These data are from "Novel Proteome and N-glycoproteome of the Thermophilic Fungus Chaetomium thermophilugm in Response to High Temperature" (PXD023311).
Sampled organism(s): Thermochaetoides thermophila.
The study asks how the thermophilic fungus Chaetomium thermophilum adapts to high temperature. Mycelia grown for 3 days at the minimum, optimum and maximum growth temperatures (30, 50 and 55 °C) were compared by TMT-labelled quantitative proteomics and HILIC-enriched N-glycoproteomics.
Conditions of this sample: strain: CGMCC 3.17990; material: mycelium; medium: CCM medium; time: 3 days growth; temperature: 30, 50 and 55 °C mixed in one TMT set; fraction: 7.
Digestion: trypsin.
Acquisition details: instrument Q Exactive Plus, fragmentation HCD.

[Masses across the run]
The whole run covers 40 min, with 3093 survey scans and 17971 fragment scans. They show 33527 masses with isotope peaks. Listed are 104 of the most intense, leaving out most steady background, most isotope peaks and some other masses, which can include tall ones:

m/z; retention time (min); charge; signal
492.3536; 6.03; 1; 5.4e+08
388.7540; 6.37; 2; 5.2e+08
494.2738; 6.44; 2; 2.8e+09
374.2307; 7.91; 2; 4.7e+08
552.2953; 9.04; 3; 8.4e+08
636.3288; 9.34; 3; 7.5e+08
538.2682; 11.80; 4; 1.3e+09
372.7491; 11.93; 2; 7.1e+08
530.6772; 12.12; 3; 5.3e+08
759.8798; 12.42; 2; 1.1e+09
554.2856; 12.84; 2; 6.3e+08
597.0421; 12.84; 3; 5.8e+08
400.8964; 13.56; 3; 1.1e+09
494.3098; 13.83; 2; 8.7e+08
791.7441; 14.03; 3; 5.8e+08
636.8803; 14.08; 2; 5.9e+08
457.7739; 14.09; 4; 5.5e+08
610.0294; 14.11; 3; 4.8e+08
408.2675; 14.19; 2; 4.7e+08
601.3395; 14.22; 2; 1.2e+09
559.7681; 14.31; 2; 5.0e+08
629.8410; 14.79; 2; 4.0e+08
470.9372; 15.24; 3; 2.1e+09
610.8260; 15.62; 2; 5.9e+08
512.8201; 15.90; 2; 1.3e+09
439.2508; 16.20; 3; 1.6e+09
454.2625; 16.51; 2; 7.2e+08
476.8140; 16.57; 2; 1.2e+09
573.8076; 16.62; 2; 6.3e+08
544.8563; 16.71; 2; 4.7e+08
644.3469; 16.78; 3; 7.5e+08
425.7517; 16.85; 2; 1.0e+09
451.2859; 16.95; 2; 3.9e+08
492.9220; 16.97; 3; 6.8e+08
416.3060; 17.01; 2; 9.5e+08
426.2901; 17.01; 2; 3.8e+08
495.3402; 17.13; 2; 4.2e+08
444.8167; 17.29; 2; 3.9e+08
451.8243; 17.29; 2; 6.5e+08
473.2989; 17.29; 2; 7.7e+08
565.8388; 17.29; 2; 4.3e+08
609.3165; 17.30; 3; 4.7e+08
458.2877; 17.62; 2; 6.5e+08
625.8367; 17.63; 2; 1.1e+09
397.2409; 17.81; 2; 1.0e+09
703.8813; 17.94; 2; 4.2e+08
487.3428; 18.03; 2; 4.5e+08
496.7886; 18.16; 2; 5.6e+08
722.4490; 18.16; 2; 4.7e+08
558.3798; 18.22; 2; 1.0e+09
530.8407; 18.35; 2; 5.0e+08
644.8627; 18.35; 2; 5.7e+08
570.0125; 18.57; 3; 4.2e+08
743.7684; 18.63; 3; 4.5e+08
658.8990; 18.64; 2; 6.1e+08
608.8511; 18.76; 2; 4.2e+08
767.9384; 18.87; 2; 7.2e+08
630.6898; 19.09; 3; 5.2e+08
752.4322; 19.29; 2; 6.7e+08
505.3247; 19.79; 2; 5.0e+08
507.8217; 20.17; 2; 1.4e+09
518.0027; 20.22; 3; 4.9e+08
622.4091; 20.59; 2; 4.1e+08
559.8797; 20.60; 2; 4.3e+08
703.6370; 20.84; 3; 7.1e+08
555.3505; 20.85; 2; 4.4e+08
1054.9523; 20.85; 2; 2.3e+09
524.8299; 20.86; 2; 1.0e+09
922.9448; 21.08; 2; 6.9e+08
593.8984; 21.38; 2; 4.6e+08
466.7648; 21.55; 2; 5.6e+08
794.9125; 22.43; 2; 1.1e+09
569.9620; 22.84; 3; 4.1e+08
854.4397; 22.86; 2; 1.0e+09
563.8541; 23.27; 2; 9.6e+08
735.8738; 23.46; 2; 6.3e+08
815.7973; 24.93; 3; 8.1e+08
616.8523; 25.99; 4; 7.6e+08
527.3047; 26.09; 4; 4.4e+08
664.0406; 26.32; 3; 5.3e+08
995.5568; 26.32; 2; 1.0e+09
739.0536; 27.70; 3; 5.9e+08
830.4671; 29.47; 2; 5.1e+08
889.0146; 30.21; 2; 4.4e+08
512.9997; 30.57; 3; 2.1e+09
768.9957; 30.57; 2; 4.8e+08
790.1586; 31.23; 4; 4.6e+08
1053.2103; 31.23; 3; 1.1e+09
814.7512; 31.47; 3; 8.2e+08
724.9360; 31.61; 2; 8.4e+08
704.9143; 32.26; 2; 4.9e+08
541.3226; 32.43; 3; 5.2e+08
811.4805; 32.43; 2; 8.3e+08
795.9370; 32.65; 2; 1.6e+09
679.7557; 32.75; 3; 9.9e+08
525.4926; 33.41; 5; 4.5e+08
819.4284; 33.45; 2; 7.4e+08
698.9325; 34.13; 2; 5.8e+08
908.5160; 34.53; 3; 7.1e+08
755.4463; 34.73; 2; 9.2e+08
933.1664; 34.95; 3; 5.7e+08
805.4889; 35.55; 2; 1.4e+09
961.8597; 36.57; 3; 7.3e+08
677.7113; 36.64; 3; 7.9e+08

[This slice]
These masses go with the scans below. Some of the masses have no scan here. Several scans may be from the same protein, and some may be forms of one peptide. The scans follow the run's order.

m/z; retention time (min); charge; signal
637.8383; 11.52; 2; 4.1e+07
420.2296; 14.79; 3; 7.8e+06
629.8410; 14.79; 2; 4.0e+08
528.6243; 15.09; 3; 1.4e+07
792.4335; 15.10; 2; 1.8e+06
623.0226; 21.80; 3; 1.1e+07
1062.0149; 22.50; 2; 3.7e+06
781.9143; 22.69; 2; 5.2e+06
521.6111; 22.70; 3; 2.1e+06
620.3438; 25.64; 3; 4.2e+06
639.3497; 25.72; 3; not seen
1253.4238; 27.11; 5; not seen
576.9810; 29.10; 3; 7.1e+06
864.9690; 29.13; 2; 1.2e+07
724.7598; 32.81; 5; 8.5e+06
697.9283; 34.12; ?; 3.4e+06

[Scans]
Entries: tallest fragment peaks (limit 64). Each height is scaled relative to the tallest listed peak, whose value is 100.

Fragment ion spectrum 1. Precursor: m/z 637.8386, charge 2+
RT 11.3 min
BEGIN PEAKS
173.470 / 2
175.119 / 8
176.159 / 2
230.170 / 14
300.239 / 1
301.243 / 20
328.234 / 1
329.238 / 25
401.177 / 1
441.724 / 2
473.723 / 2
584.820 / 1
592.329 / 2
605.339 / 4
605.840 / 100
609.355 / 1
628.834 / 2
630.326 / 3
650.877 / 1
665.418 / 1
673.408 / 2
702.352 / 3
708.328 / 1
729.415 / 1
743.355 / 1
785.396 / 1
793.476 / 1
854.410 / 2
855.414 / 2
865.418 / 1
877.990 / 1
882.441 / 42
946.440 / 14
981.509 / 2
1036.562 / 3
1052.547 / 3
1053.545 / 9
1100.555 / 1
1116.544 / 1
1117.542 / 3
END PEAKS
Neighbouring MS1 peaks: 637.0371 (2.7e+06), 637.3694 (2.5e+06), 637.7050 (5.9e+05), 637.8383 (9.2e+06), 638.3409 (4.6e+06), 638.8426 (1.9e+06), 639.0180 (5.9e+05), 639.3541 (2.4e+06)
Proposed sequence: [TMT6plex]-VPM[Oxidation]GVQAGDR
Assignment confidence: very likely, 90%
Not ruled out: none
Protein: Putative mitochondrial 10 kDa heat shock protein (CTHT_0031390, G0S4L1, Chaetomium thermophilum)
Peak labels: y1 at 175.12 | cleaved tag at 230.17 | a1 at 301.24 | b1 at 329.24 | y4-NH3 at 401.18 | y9-CH4SO++ at 441.72 | y9++ at 473.72 | parent-CH4SO++ at 605.84 | parent-H2O++ at 628.83 | b5-CH4SO at 665.42 | y7 at 702.35 | b5 at 729.42 | b6-CH4SO at 793.48 | y9-CH4SO at 882.44 | y9 at 946.44 | b9-CH4SO at 1036.56 | b9 at 1100.56

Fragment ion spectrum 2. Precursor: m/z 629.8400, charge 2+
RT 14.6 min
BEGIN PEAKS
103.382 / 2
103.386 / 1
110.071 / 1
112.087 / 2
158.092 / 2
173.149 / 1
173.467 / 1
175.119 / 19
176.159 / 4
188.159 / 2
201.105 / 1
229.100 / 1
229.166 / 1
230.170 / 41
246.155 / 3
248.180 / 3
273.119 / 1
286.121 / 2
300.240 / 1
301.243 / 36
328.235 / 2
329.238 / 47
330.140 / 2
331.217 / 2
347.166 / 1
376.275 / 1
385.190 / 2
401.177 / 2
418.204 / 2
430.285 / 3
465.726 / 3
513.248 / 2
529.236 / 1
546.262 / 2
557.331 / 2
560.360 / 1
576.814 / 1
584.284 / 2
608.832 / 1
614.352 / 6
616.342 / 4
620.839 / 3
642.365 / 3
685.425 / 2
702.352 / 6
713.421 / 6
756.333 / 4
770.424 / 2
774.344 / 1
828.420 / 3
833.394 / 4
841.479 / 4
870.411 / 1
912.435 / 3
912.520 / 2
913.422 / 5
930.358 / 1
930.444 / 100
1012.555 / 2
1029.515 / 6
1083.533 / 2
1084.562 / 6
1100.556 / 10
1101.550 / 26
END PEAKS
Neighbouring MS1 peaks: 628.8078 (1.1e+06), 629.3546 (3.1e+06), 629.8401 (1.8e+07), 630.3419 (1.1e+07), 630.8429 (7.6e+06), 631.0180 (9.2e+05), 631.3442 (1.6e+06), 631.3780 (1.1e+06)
Compared with scan 1, this peptide measures about 16.00 Da lighter. Shared peaks include scan 1's b1, y1 and y7. Shifted by that mass, divided by the ion's charge: scan 1's b5 to 713.42, b9 to 1084.56, y9 to 930.44, y9++ to 465.73.
Proposed sequence: [TMT6plex]-VPMGVQAGDR
Assignment confidence: near certain, 99%
Not ruled out: none
Protein: Putative mitochondrial 10 kDa heat shock protein (CTHT_0031390, G0S4L1, Chaetomium thermophilum)
Peak labels: imm(R-NH3) at 112.09 | y1-NH3 at 158.09 | y1 at 175.12 | internal PM-CO at 201.11 | internal PM at 229.10 | cleaved tag at 230.17 | y2-NH3 at 273.12 | internal PMG at 286.12 | a1 at 301.24 | b1 at 329.24 | y3-NH3 at 330.14 | y3 at 347.17 | internal PMGV at 385.19 | y4-NH3 at 401.18 | y4 at 418.20 | y9++ at 465.73 | internal PMGVQ at 513.25 | y5-NH3 at 529.24 | y5 at 546.26 | b3 at 557.33 | internal PMGVQA at 584.28 | b4 at 614.35 | parent-H2O++ at 620.84 | a5 at 685.43 | y7 at 702.35 | b5 at 713.42 | y8 at 833.39 | b6 at 841.48 | y9-H2O at 912.44 | b7 at 912.52 | y9-NH3 at 913.42 | y9 at 930.44 | b9 at 1084.56

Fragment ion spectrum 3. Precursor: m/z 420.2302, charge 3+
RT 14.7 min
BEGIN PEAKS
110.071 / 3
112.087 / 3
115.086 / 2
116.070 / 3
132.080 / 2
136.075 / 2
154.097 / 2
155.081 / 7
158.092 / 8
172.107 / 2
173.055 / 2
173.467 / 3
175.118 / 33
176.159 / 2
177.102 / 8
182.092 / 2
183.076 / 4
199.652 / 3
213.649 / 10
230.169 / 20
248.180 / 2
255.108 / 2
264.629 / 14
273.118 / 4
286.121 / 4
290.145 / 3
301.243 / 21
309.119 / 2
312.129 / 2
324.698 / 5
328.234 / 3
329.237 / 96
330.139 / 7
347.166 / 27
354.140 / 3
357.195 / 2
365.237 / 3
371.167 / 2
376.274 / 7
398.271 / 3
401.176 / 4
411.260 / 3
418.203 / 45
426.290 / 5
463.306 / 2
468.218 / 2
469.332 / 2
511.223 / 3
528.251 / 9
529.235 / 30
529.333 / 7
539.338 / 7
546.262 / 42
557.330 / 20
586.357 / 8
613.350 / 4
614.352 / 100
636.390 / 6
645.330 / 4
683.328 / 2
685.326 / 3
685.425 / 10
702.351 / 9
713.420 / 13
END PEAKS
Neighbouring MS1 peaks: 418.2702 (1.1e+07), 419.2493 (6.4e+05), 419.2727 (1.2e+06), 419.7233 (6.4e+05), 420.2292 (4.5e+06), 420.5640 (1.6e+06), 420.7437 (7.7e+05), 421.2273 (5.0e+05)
Same neutral mass as scan 2, in a different charge state and at about the same time. The peaks in common include that scan's b3, b4, b5, y1, y3, y4, y5 and y7.
Proposed sequence: [TMT6plex]-VPMGVQAGDR
Assignment confidence: near certain, 99%
Not ruled out: none
Protein: Putative mitochondrial 10 kDa heat shock protein (CTHT_0031390, G0S4L1, Chaetomium thermophilum)
Peak labels: imm(R-NH3) at 112.09 | y1-NH3 at 158.09 | internal GD at 173.06 | y1 at 175.12 | cleaved tag at 230.17 | y5-H2O++ at 264.63 | y2-NH3 at 273.12 | internal PMG at 286.12 | y2 at 290.15 | a1 at 301.24 | b1 at 329.24 | y3-NH3 at 330.14 | y3 at 347.17 | y4-NH3 at 401.18 | y4 at 418.20 | b2 at 426.29 | y5-H2O at 528.25 | y5-NH3 at 529.24 | a3 at 529.33 | y5 at 546.26 | b3 at 557.33 | a4 at 586.36 | b4 at 614.35 | y6 at 645.33 | y7-NH3 at 685.33 | a5 at 685.43 | y7 at 702.35 | b5 at 713.42

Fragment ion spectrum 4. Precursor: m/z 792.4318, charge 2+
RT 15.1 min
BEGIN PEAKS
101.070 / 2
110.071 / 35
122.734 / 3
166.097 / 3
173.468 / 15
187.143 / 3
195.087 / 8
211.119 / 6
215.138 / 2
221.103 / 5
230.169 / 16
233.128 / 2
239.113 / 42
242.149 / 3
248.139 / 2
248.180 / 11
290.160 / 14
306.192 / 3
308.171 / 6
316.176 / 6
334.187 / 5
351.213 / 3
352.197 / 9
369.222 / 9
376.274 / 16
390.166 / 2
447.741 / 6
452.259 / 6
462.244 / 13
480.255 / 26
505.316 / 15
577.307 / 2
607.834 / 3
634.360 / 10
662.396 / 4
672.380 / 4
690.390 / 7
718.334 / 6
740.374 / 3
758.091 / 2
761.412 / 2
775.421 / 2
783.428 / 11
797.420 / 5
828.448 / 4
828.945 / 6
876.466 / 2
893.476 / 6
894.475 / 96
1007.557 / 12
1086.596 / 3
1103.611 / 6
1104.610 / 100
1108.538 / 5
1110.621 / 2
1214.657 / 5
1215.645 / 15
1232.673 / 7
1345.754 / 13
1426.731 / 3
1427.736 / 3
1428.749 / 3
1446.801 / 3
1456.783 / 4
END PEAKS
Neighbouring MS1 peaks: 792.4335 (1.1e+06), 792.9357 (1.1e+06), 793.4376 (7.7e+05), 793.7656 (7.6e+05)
Proposed sequence: HTLQPLPYEEK[TMT6plex]
Assignment confidence: near certain, 99%
Not ruled out: none
Protein: Putative 37S ribosomal protein (CTHT_0066870, G0SGM5, Chaetomium thermophilum)
Peak labels: imm(Q) at 101.07 | imm(H) at 110.07 | internal TL-CO at 187.14 | a2 at 211.12 | internal TL at 215.14 | b2-H2O at 221.10 | cleaved tag at 230.17 | b2 at 239.11 | internal LQ at 242.15 | b3-H2O at 334.19 | b3 at 352.20 | y1 at 376.27 | internal PYE at 390.17 | y5++ at 447.74 | a4 at 452.26 | b4-H2O at 462.24 | b4 at 480.26 | y2 at 505.32 | b5 at 577.31 | y8-H2O++ at 607.83 | y3 at 634.36 | a6 at 662.40 | b6-H2O at 672.38 | b6 at 690.39 | parent-H2O++ at 783.43 | y4 at 797.42 | y5-H2O at 876.47 | y5 at 894.48 | y6 at 1007.56 | y7-H2O at 1086.60 | y7 at 1104.61 | y8-H2O at 1214.66 | y8-NH3 at 1215.65 | y8 at 1232.67 | y9 at 1345.75 | y10 at 1446.80

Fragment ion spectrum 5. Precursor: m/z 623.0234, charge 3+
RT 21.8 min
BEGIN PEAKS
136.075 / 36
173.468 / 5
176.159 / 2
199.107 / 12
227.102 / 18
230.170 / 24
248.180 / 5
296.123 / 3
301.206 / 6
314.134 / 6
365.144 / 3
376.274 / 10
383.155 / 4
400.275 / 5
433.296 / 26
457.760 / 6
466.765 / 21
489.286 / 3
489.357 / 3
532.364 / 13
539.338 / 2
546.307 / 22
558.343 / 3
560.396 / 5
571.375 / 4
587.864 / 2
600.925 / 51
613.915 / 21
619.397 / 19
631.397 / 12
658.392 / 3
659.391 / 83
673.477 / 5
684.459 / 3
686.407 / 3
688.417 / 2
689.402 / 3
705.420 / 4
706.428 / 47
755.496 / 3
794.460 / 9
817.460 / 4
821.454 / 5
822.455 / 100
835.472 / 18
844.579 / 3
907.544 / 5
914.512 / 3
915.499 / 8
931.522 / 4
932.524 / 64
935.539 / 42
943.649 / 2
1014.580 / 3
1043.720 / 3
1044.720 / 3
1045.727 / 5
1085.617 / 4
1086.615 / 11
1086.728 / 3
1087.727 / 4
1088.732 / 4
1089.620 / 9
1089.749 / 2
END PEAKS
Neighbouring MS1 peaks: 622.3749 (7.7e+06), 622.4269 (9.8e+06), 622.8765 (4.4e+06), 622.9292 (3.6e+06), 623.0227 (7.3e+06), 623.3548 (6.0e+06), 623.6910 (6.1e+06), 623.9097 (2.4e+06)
Proposed sequence: none found

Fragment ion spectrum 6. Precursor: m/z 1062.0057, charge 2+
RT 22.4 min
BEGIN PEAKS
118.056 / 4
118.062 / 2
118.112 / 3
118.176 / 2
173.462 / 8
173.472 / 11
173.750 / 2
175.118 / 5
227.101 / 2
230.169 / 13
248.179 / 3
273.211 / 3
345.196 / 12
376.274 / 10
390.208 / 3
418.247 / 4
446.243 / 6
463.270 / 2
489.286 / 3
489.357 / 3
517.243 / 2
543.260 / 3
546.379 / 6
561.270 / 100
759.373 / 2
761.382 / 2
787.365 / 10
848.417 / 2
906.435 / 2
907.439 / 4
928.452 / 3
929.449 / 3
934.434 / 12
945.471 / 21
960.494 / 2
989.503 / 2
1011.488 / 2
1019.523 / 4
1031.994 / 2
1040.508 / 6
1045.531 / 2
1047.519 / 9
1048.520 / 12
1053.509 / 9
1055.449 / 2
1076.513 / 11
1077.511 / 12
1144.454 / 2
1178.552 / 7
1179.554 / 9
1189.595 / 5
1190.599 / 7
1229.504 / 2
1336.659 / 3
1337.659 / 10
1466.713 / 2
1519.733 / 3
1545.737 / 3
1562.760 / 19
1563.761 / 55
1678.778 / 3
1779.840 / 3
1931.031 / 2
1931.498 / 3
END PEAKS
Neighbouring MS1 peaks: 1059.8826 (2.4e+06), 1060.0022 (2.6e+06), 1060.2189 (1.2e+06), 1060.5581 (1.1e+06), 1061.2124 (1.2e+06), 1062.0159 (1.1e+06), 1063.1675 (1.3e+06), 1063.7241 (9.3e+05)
Proposed sequence: [TMT6plex]-DTDPEFIMPSATAQGTGR
Assignment confidence: very likely, 90%
Not ruled out: none
Protein: Putative UPF0658 golgi apparatus membrane protein (CTHT_0073610, G0SHW5, Chaetomium thermophilum)
Peak labels: y1 at 175.12 | internal PE at 227.10 | cleaved tag at 230.17 | b1 at 345.20 | y4 at 390.21 | a2 at 418.25 | b2 at 446.24 | b3-H2O at 543.26 | b3 at 561.27 | a5 at 759.37 | y8 at 761.38 | b5 at 787.37 | y9 at 848.42 | a6 at 906.44 | y10-NH3 at 928.45 | y10-NH3 isotope at 929.45 | b6 at 934.43 | y10 at 945.47 | a7 at 1019.52 | b7 at 1047.52 | b7 isotope at 1048.52 | parent-NH3++ at 1053.51 | y11 at 1076.51 | y11 isotope at 1077.51 | b8 at 1178.55 | b8 isotope at 1179.55 | y12 at 1189.60 | y13 at 1336.66 | y15-NH3 at 1545.74 | y15 at 1562.76

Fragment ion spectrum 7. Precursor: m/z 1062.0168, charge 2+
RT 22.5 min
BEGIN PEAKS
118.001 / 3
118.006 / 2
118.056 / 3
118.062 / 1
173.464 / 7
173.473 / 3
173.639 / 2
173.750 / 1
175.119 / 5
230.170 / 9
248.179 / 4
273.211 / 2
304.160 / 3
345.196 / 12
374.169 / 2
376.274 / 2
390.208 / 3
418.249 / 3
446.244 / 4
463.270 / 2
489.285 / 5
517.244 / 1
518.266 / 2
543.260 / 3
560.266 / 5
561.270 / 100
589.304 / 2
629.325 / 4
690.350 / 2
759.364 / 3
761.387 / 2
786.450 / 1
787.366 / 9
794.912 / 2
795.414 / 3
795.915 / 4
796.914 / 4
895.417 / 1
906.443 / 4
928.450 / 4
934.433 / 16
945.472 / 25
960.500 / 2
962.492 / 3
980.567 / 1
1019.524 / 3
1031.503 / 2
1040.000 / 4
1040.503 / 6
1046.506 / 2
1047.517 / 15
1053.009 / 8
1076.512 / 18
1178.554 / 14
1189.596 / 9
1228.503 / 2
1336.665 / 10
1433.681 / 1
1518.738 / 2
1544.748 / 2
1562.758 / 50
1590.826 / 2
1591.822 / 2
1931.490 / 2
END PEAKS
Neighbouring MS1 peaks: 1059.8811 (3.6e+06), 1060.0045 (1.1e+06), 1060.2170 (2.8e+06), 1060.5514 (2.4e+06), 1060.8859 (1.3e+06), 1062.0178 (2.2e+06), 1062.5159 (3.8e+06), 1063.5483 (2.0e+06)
Same precursor as scan 6 and at about the same time. The peaks in common include scan 6's y1, y4, y8, y10, y11, y12, y13 and y15.
Proposed sequence: [TMT6plex]-DTDPEFIMPSATAQGTGR
Assignment confidence: near certain, 99%
Not ruled out: none
Protein: Putative UPF0658 golgi apparatus membrane protein (CTHT_0073610, G0SHW5, Chaetomium thermophilum)
Peak labels: y1 at 175.12 | cleaved tag at 230.17 | b1 at 345.20 | internal PEF at 374.17 | y4 at 390.21 | a2 at 418.25 | b2 at 446.24 | y5 at 518.27 | b3-H2O at 543.26 | b3 at 561.27 | y6 at 589.30 | y7 at 690.35 | a5 at 759.36 | y8 at 761.39 | b5 at 787.37 | a6 at 906.44 | y10-NH3 at 928.45 | b6 at 934.43 | y10 at 945.47 | a7 at 1019.52 | b7 at 1047.52 | parent-H2O++ at 1053.01 | y11 at 1076.51 | b8 at 1178.55 | y12 at 1189.60 | y13 at 1336.67 | b11 at 1433.68 | y15-H2O at 1544.75 | y15 at 1562.76

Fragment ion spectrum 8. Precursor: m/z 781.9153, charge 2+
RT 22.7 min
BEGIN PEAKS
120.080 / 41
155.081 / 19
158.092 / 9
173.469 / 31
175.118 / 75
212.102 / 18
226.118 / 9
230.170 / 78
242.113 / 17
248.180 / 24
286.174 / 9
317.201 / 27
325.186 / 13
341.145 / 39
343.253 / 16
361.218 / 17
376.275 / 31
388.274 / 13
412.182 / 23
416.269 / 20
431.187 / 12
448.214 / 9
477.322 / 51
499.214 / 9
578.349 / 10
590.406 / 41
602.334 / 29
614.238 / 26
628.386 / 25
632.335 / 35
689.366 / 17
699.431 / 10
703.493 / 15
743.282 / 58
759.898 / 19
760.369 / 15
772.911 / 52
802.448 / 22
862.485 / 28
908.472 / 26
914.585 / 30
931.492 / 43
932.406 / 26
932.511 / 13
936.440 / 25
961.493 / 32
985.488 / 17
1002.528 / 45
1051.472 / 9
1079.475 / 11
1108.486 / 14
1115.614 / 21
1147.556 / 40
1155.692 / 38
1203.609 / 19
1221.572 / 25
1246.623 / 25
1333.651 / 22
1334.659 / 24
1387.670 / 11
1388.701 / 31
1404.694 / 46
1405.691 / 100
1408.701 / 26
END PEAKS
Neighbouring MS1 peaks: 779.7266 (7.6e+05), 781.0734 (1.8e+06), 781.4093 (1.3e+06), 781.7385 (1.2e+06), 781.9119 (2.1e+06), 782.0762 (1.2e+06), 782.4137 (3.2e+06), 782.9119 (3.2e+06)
Proposed sequence: [TMT6plex]-SVGESLEALGTDR
Assignment confidence: near certain, 99%
Not ruled out: none
Protein: NADP-dependent oxidoreductase domain-containing protein (CTHT_0042070, G0SAF3, Chaetomium thermophilum)
Peak labels: y1-NH3 at 158.09 | y1 at 175.12 | cleaved tag at 230.17 | b1 at 317.20 | a2 at 388.27 | b2 at 416.27 | y4-NH3 at 431.19 | y4 at 448.21 | b4 at 602.33 | y6 at 632.34 | b5 at 689.37 | parent-H2O++ at 772.91 | b6 at 802.45 | b7 at 931.49 | y9 at 961.49 | b8 at 1002.53 | b9 at 1115.61 | y11 at 1147.56 | y12 at 1246.62 | b12 at 1388.70

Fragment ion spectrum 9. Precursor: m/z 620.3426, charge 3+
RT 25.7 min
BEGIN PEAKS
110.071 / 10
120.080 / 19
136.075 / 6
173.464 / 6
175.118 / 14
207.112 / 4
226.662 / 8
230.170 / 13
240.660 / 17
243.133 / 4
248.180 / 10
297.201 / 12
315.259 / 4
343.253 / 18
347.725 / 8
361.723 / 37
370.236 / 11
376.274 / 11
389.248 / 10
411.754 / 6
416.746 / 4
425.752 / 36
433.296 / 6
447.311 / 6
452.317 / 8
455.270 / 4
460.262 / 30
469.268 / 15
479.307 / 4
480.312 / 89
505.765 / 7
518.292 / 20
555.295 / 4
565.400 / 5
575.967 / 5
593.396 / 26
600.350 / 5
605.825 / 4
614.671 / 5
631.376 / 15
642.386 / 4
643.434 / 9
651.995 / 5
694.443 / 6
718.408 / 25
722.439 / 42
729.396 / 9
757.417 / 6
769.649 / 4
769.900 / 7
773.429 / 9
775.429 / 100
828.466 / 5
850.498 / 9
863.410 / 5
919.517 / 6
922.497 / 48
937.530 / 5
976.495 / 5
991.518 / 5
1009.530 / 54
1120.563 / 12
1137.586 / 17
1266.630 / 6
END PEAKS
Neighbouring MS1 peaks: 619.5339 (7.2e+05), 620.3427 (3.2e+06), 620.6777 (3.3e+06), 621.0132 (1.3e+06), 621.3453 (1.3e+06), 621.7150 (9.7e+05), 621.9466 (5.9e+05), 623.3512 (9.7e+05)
Proposed sequence: [TMT6plex]-LHLEQSFGSIETLR
Assignment confidence: near certain, 99%
Not ruled out: none
Protein: Putative 37S ribosomal protein (CTHT_0066870, G0SGM5, Chaetomium thermophilum)
Peak labels: imm(H) at 110.07 | imm(F) at 120.08 | y1 at 175.12 | cleaved tag at 230.17 | b2++ at 240.66 | internal LE at 243.13 | b3++ at 297.20 | a1 at 315.26 | b1 at 343.25 | b4++ at 361.72 | y3 at 389.25 | b5-H2O++ at 416.75 | b5++ at 425.75 | a2 at 452.32 | b6-H2O++ at 460.26 | b6++ at 469.27 | b2 at 480.31 | y4 at 518.29 | a3 at 565.40 | b3 at 593.40 | b9-H2O++ at 605.83 | parent-NH3+++ at 614.67 | y5 at 631.38 | a4 at 694.44 | y6 at 718.41 | b4 at 722.44 | y7-H2O at 757.42 | y7 at 775.43 | b5 at 850.50 | b6-H2O at 919.52 | y8 at 922.50 | b6 at 937.53 | y9-H2O at 991.52 | y9 at 1009.53 | y10-NH3 at 1120.56 | y10 at 1137.59 | y11 at 1266.63

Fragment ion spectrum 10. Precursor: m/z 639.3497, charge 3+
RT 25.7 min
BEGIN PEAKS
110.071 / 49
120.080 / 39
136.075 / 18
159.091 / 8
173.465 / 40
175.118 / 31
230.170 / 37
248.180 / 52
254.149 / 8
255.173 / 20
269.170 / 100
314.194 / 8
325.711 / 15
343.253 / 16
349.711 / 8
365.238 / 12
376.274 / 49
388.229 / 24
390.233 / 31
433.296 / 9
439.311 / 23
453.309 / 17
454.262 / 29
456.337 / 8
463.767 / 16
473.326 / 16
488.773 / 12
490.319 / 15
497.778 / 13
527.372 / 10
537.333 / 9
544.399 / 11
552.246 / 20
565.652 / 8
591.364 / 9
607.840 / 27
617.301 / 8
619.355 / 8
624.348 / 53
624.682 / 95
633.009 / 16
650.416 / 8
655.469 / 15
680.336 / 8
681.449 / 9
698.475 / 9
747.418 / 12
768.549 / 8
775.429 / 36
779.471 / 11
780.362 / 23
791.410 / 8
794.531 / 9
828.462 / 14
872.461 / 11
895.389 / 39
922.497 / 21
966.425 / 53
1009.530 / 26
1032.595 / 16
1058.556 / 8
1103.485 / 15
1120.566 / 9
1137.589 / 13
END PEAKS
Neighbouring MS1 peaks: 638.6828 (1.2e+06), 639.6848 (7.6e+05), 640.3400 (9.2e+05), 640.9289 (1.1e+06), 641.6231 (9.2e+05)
Compared with scan 9, the neutral mass is about 57.02 Da heavier. Shared peaks include scan 9's b1, y1, y7, y8, y9 and y10. Moved by the same mass, divided by the ion's charge: that scan's b2 to 537.33, b2++ to 269.17, b3 to 650.42, b3++ to 325.71, b4++ to 390.23.
Proposed sequence: [TMT6plex]-LH[Carbamidomethyl]LEQSFGSIETLR
Assignment confidence: very likely, 90%
Not ruled out: none
Protein: Putative 37S ribosomal protein (CTHT_0066870, G0SGM5, Chaetomium thermophilum)
Peak labels: imm(H) at 110.07 | imm(F) at 120.08 | y1 at 175.12 | cleaved tag at 230.17 | b2++ at 269.17 | b3++ at 325.71 | b1 at 343.25 | b4++ at 390.23 | b5++ at 454.26 | b6-H2O++ at 488.77 | b6++ at 497.78 | b2 at 537.33 | b3 at 650.42 | y7 at 775.43 | y8 at 922.50 | y9 at 1009.53 | y10-NH3 at 1120.57 | y10 at 1137.59

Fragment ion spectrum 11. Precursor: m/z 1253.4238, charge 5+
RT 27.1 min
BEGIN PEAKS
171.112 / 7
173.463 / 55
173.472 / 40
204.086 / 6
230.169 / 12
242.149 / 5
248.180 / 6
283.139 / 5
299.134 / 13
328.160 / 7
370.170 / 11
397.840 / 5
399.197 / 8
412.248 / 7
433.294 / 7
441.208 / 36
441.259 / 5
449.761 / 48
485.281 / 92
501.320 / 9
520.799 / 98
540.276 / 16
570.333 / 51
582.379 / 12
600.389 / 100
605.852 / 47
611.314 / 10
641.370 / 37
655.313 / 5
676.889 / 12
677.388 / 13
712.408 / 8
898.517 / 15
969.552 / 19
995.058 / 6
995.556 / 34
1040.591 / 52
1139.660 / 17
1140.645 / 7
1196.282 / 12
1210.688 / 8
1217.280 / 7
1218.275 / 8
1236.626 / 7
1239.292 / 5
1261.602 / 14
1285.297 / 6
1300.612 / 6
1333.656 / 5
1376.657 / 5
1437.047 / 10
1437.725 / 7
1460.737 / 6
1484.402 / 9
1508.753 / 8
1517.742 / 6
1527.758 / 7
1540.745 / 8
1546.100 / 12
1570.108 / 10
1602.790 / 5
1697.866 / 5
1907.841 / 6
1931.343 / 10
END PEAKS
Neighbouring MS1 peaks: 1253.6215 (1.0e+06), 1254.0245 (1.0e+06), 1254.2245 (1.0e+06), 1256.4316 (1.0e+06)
Proposed sequence: no reliable match

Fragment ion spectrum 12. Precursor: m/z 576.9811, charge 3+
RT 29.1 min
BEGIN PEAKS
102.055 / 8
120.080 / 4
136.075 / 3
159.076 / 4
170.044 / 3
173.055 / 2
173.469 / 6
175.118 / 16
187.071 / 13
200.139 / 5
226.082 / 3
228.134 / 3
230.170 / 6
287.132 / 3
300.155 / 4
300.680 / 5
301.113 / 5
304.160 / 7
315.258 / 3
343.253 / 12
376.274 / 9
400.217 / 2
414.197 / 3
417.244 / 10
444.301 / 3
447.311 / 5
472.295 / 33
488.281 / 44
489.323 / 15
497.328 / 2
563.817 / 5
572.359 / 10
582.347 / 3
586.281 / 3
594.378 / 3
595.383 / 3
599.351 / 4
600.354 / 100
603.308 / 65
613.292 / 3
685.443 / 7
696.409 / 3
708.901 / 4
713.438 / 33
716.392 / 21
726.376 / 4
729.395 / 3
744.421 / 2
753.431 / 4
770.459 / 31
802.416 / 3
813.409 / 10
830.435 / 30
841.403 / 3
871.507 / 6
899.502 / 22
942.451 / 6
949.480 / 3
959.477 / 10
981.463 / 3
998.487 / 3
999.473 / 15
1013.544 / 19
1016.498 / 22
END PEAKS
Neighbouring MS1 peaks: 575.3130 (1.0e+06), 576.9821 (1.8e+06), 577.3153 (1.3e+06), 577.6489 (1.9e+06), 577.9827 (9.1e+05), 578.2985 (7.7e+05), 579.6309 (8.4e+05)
Proposed sequence: [TMT6plex]-LEQLGENLDALER
Assignment confidence: near certain, 99%
Not ruled out: none
Protein: NADP-dependent oxidoreductase domain-containing protein (CTHT_0042070, G0SAF3, Chaetomium thermophilum)
Peak labels: imm(E) at 102.06 | internal GE-CO at 159.08 | y1 at 175.12 | internal GE at 187.07 | internal NL-CO at 200.14 | internal NL at 228.13 | cleaved tag at 230.17 | y2-NH3 at 287.13 | internal LGE at 300.16 | internal GEN at 301.11 | y2 at 304.16 | a1 at 315.26 | b1 at 343.25 | y3-NH3 at 400.22 | internal LGEN at 414.20 | y3 at 417.24 | a2 at 444.30 | b2 at 472.30 | y4 at 488.28 | a3 at 572.36 | b3-H2O at 582.35 | y5-NH3 at 586.28 | b3 at 600.35 | y5 at 603.31 | a4 at 685.44 | b4-NH3 at 696.41 | b4 at 713.44 | y6 at 716.39 | b5-NH3 at 753.43 | b5 at 770.46 | y7-NH3 at 813.41 | y7 at 830.44 | a6 at 871.51 | b6 at 899.50 | y8-NH3 at 942.45 | y8 at 959.48 | y9-H2O at 998.49 | y9-NH3 at 999.47 | b7 at 1013.54 | y9 at 1016.50

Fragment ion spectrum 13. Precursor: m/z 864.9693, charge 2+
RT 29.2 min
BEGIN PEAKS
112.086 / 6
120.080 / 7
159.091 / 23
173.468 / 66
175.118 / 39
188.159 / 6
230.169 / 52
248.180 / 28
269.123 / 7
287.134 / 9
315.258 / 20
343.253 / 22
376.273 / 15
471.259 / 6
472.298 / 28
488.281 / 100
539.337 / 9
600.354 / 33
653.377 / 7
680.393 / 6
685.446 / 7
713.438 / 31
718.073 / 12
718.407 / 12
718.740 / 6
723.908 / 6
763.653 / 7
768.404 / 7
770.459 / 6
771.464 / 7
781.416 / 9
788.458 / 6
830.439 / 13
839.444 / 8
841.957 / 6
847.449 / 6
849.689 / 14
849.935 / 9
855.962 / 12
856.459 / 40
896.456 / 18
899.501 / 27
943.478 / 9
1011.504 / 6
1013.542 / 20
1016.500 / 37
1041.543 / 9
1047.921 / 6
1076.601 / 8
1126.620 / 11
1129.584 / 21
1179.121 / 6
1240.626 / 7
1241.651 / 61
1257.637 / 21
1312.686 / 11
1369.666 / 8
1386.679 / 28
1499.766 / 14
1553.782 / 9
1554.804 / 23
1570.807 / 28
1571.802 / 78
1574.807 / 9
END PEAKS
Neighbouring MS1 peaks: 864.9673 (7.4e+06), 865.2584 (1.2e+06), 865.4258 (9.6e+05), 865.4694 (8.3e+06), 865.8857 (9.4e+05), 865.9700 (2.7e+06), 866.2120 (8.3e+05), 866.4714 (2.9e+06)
The same neutral mass as scan 12, in a different charge state and at about the same time. The peaks in common include that scan's b4, b5, b6, b7, y1, y4, y7 and y9.
Proposed sequence: [TMT6plex]-LEQLGENLDALER
Assignment confidence: near certain, 99%
Not ruled out: none
Protein: NADP-dependent oxidoreductase domain-containing protein (CTHT_0042070, G0SAF3, Chaetomium thermophilum)
Peak labels: imm(R-NH3) at 112.09 | y1 at 175.12 | cleaved tag at 230.17 | y2-NH3 at 287.13 | a1 at 315.26 | b1 at 343.25 | y4-NH3 at 471.26 | b2 at 472.30 | y4 at 488.28 | b3 at 600.35 | a4 at 685.45 | b4 at 713.44 | b5 at 770.46 | y7 at 830.44 | parent-H2O++ at 855.96 | parent-NH3++ at 856.46 | b6 at 899.50 | b7 at 1013.54 | y9 at 1016.50 | b8 at 1126.62 | y10 at 1129.58 | b9 at 1241.65 | y11 at 1257.64 | b10 at 1312.69 | y12-NH3 at 1369.67 | y12 at 1386.68 | b12 at 1554.80

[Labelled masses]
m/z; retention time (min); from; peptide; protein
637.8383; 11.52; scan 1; [TMT6plex]-VPM[Oxidation]GVQAGDR; Putative mitochondrial 10 kDa heat shock protein (G0S4L1)
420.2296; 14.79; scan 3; [TMT6plex]-VPMGVQAGDR; Putative mitochondrial 10 kDa heat shock protein (G0S4L1)
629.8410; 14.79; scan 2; [TMT6plex]-VPMGVQAGDR; Putative mitochondrial 10 kDa heat shock protein (G0S4L1)
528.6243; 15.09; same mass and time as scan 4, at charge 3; HTLQPLPYEEK[TMT6plex]; Putative 37S ribosomal protein (G0SGM5)
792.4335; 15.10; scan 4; HTLQPLPYEEK[TMT6plex]; Putative 37S ribosomal protein (G0SGM5)
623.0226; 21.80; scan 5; unknown; -
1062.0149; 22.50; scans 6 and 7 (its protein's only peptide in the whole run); [TMT6plex]-DTDPEFIMPSATAQGTGR; Putative UPF0658 golgi apparatus membrane protein (G0SHW5) (rests on one peptide)
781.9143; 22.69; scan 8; [TMT6plex]-SVGESLEALGTDR; NADP-dependent oxidoreductase domain-containing protein (G0SAF3)
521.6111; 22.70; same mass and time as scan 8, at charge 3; [TMT6plex]-SVGESLEALGTDR; NADP-dependent oxidoreductase domain-containing protein (G0SAF3)
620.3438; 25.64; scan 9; [TMT6plex]-LHLEQSFGSIETLR; Putative 37S ribosomal protein (G0SGM5)
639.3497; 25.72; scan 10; [TMT6plex]-LH[Carbamidomethyl]LEQSFGSIETLR; Putative 37S ribosomal protein (G0SGM5)
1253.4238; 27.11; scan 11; unknown; -
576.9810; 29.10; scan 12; [TMT6plex]-LEQLGENLDALER; NADP-dependent oxidoreductase domain-containing protein (G0SAF3)
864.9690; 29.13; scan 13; [TMT6plex]-LEQLGENLDALER; NADP-dependent oxidoreductase domain-containing protein (G0SAF3)
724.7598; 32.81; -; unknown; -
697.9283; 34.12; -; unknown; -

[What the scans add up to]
- Scans 4, 9 and 10: 2 peptides of Putative 37S ribosomal protein (CTHT_0066870, G0SGM5, Chaetomium thermophilum). These scans cover residues 35-45 and 137-150 of its 308 residues.
- Scans 8, 12 and 13: 2 peptides of NADP-dependent oxidoreductase domain-containing protein (CTHT_0042070, G0SAF3, Chaetomium thermophilum). These scans cover residues 95-107 and 289-301 of its 346 residues.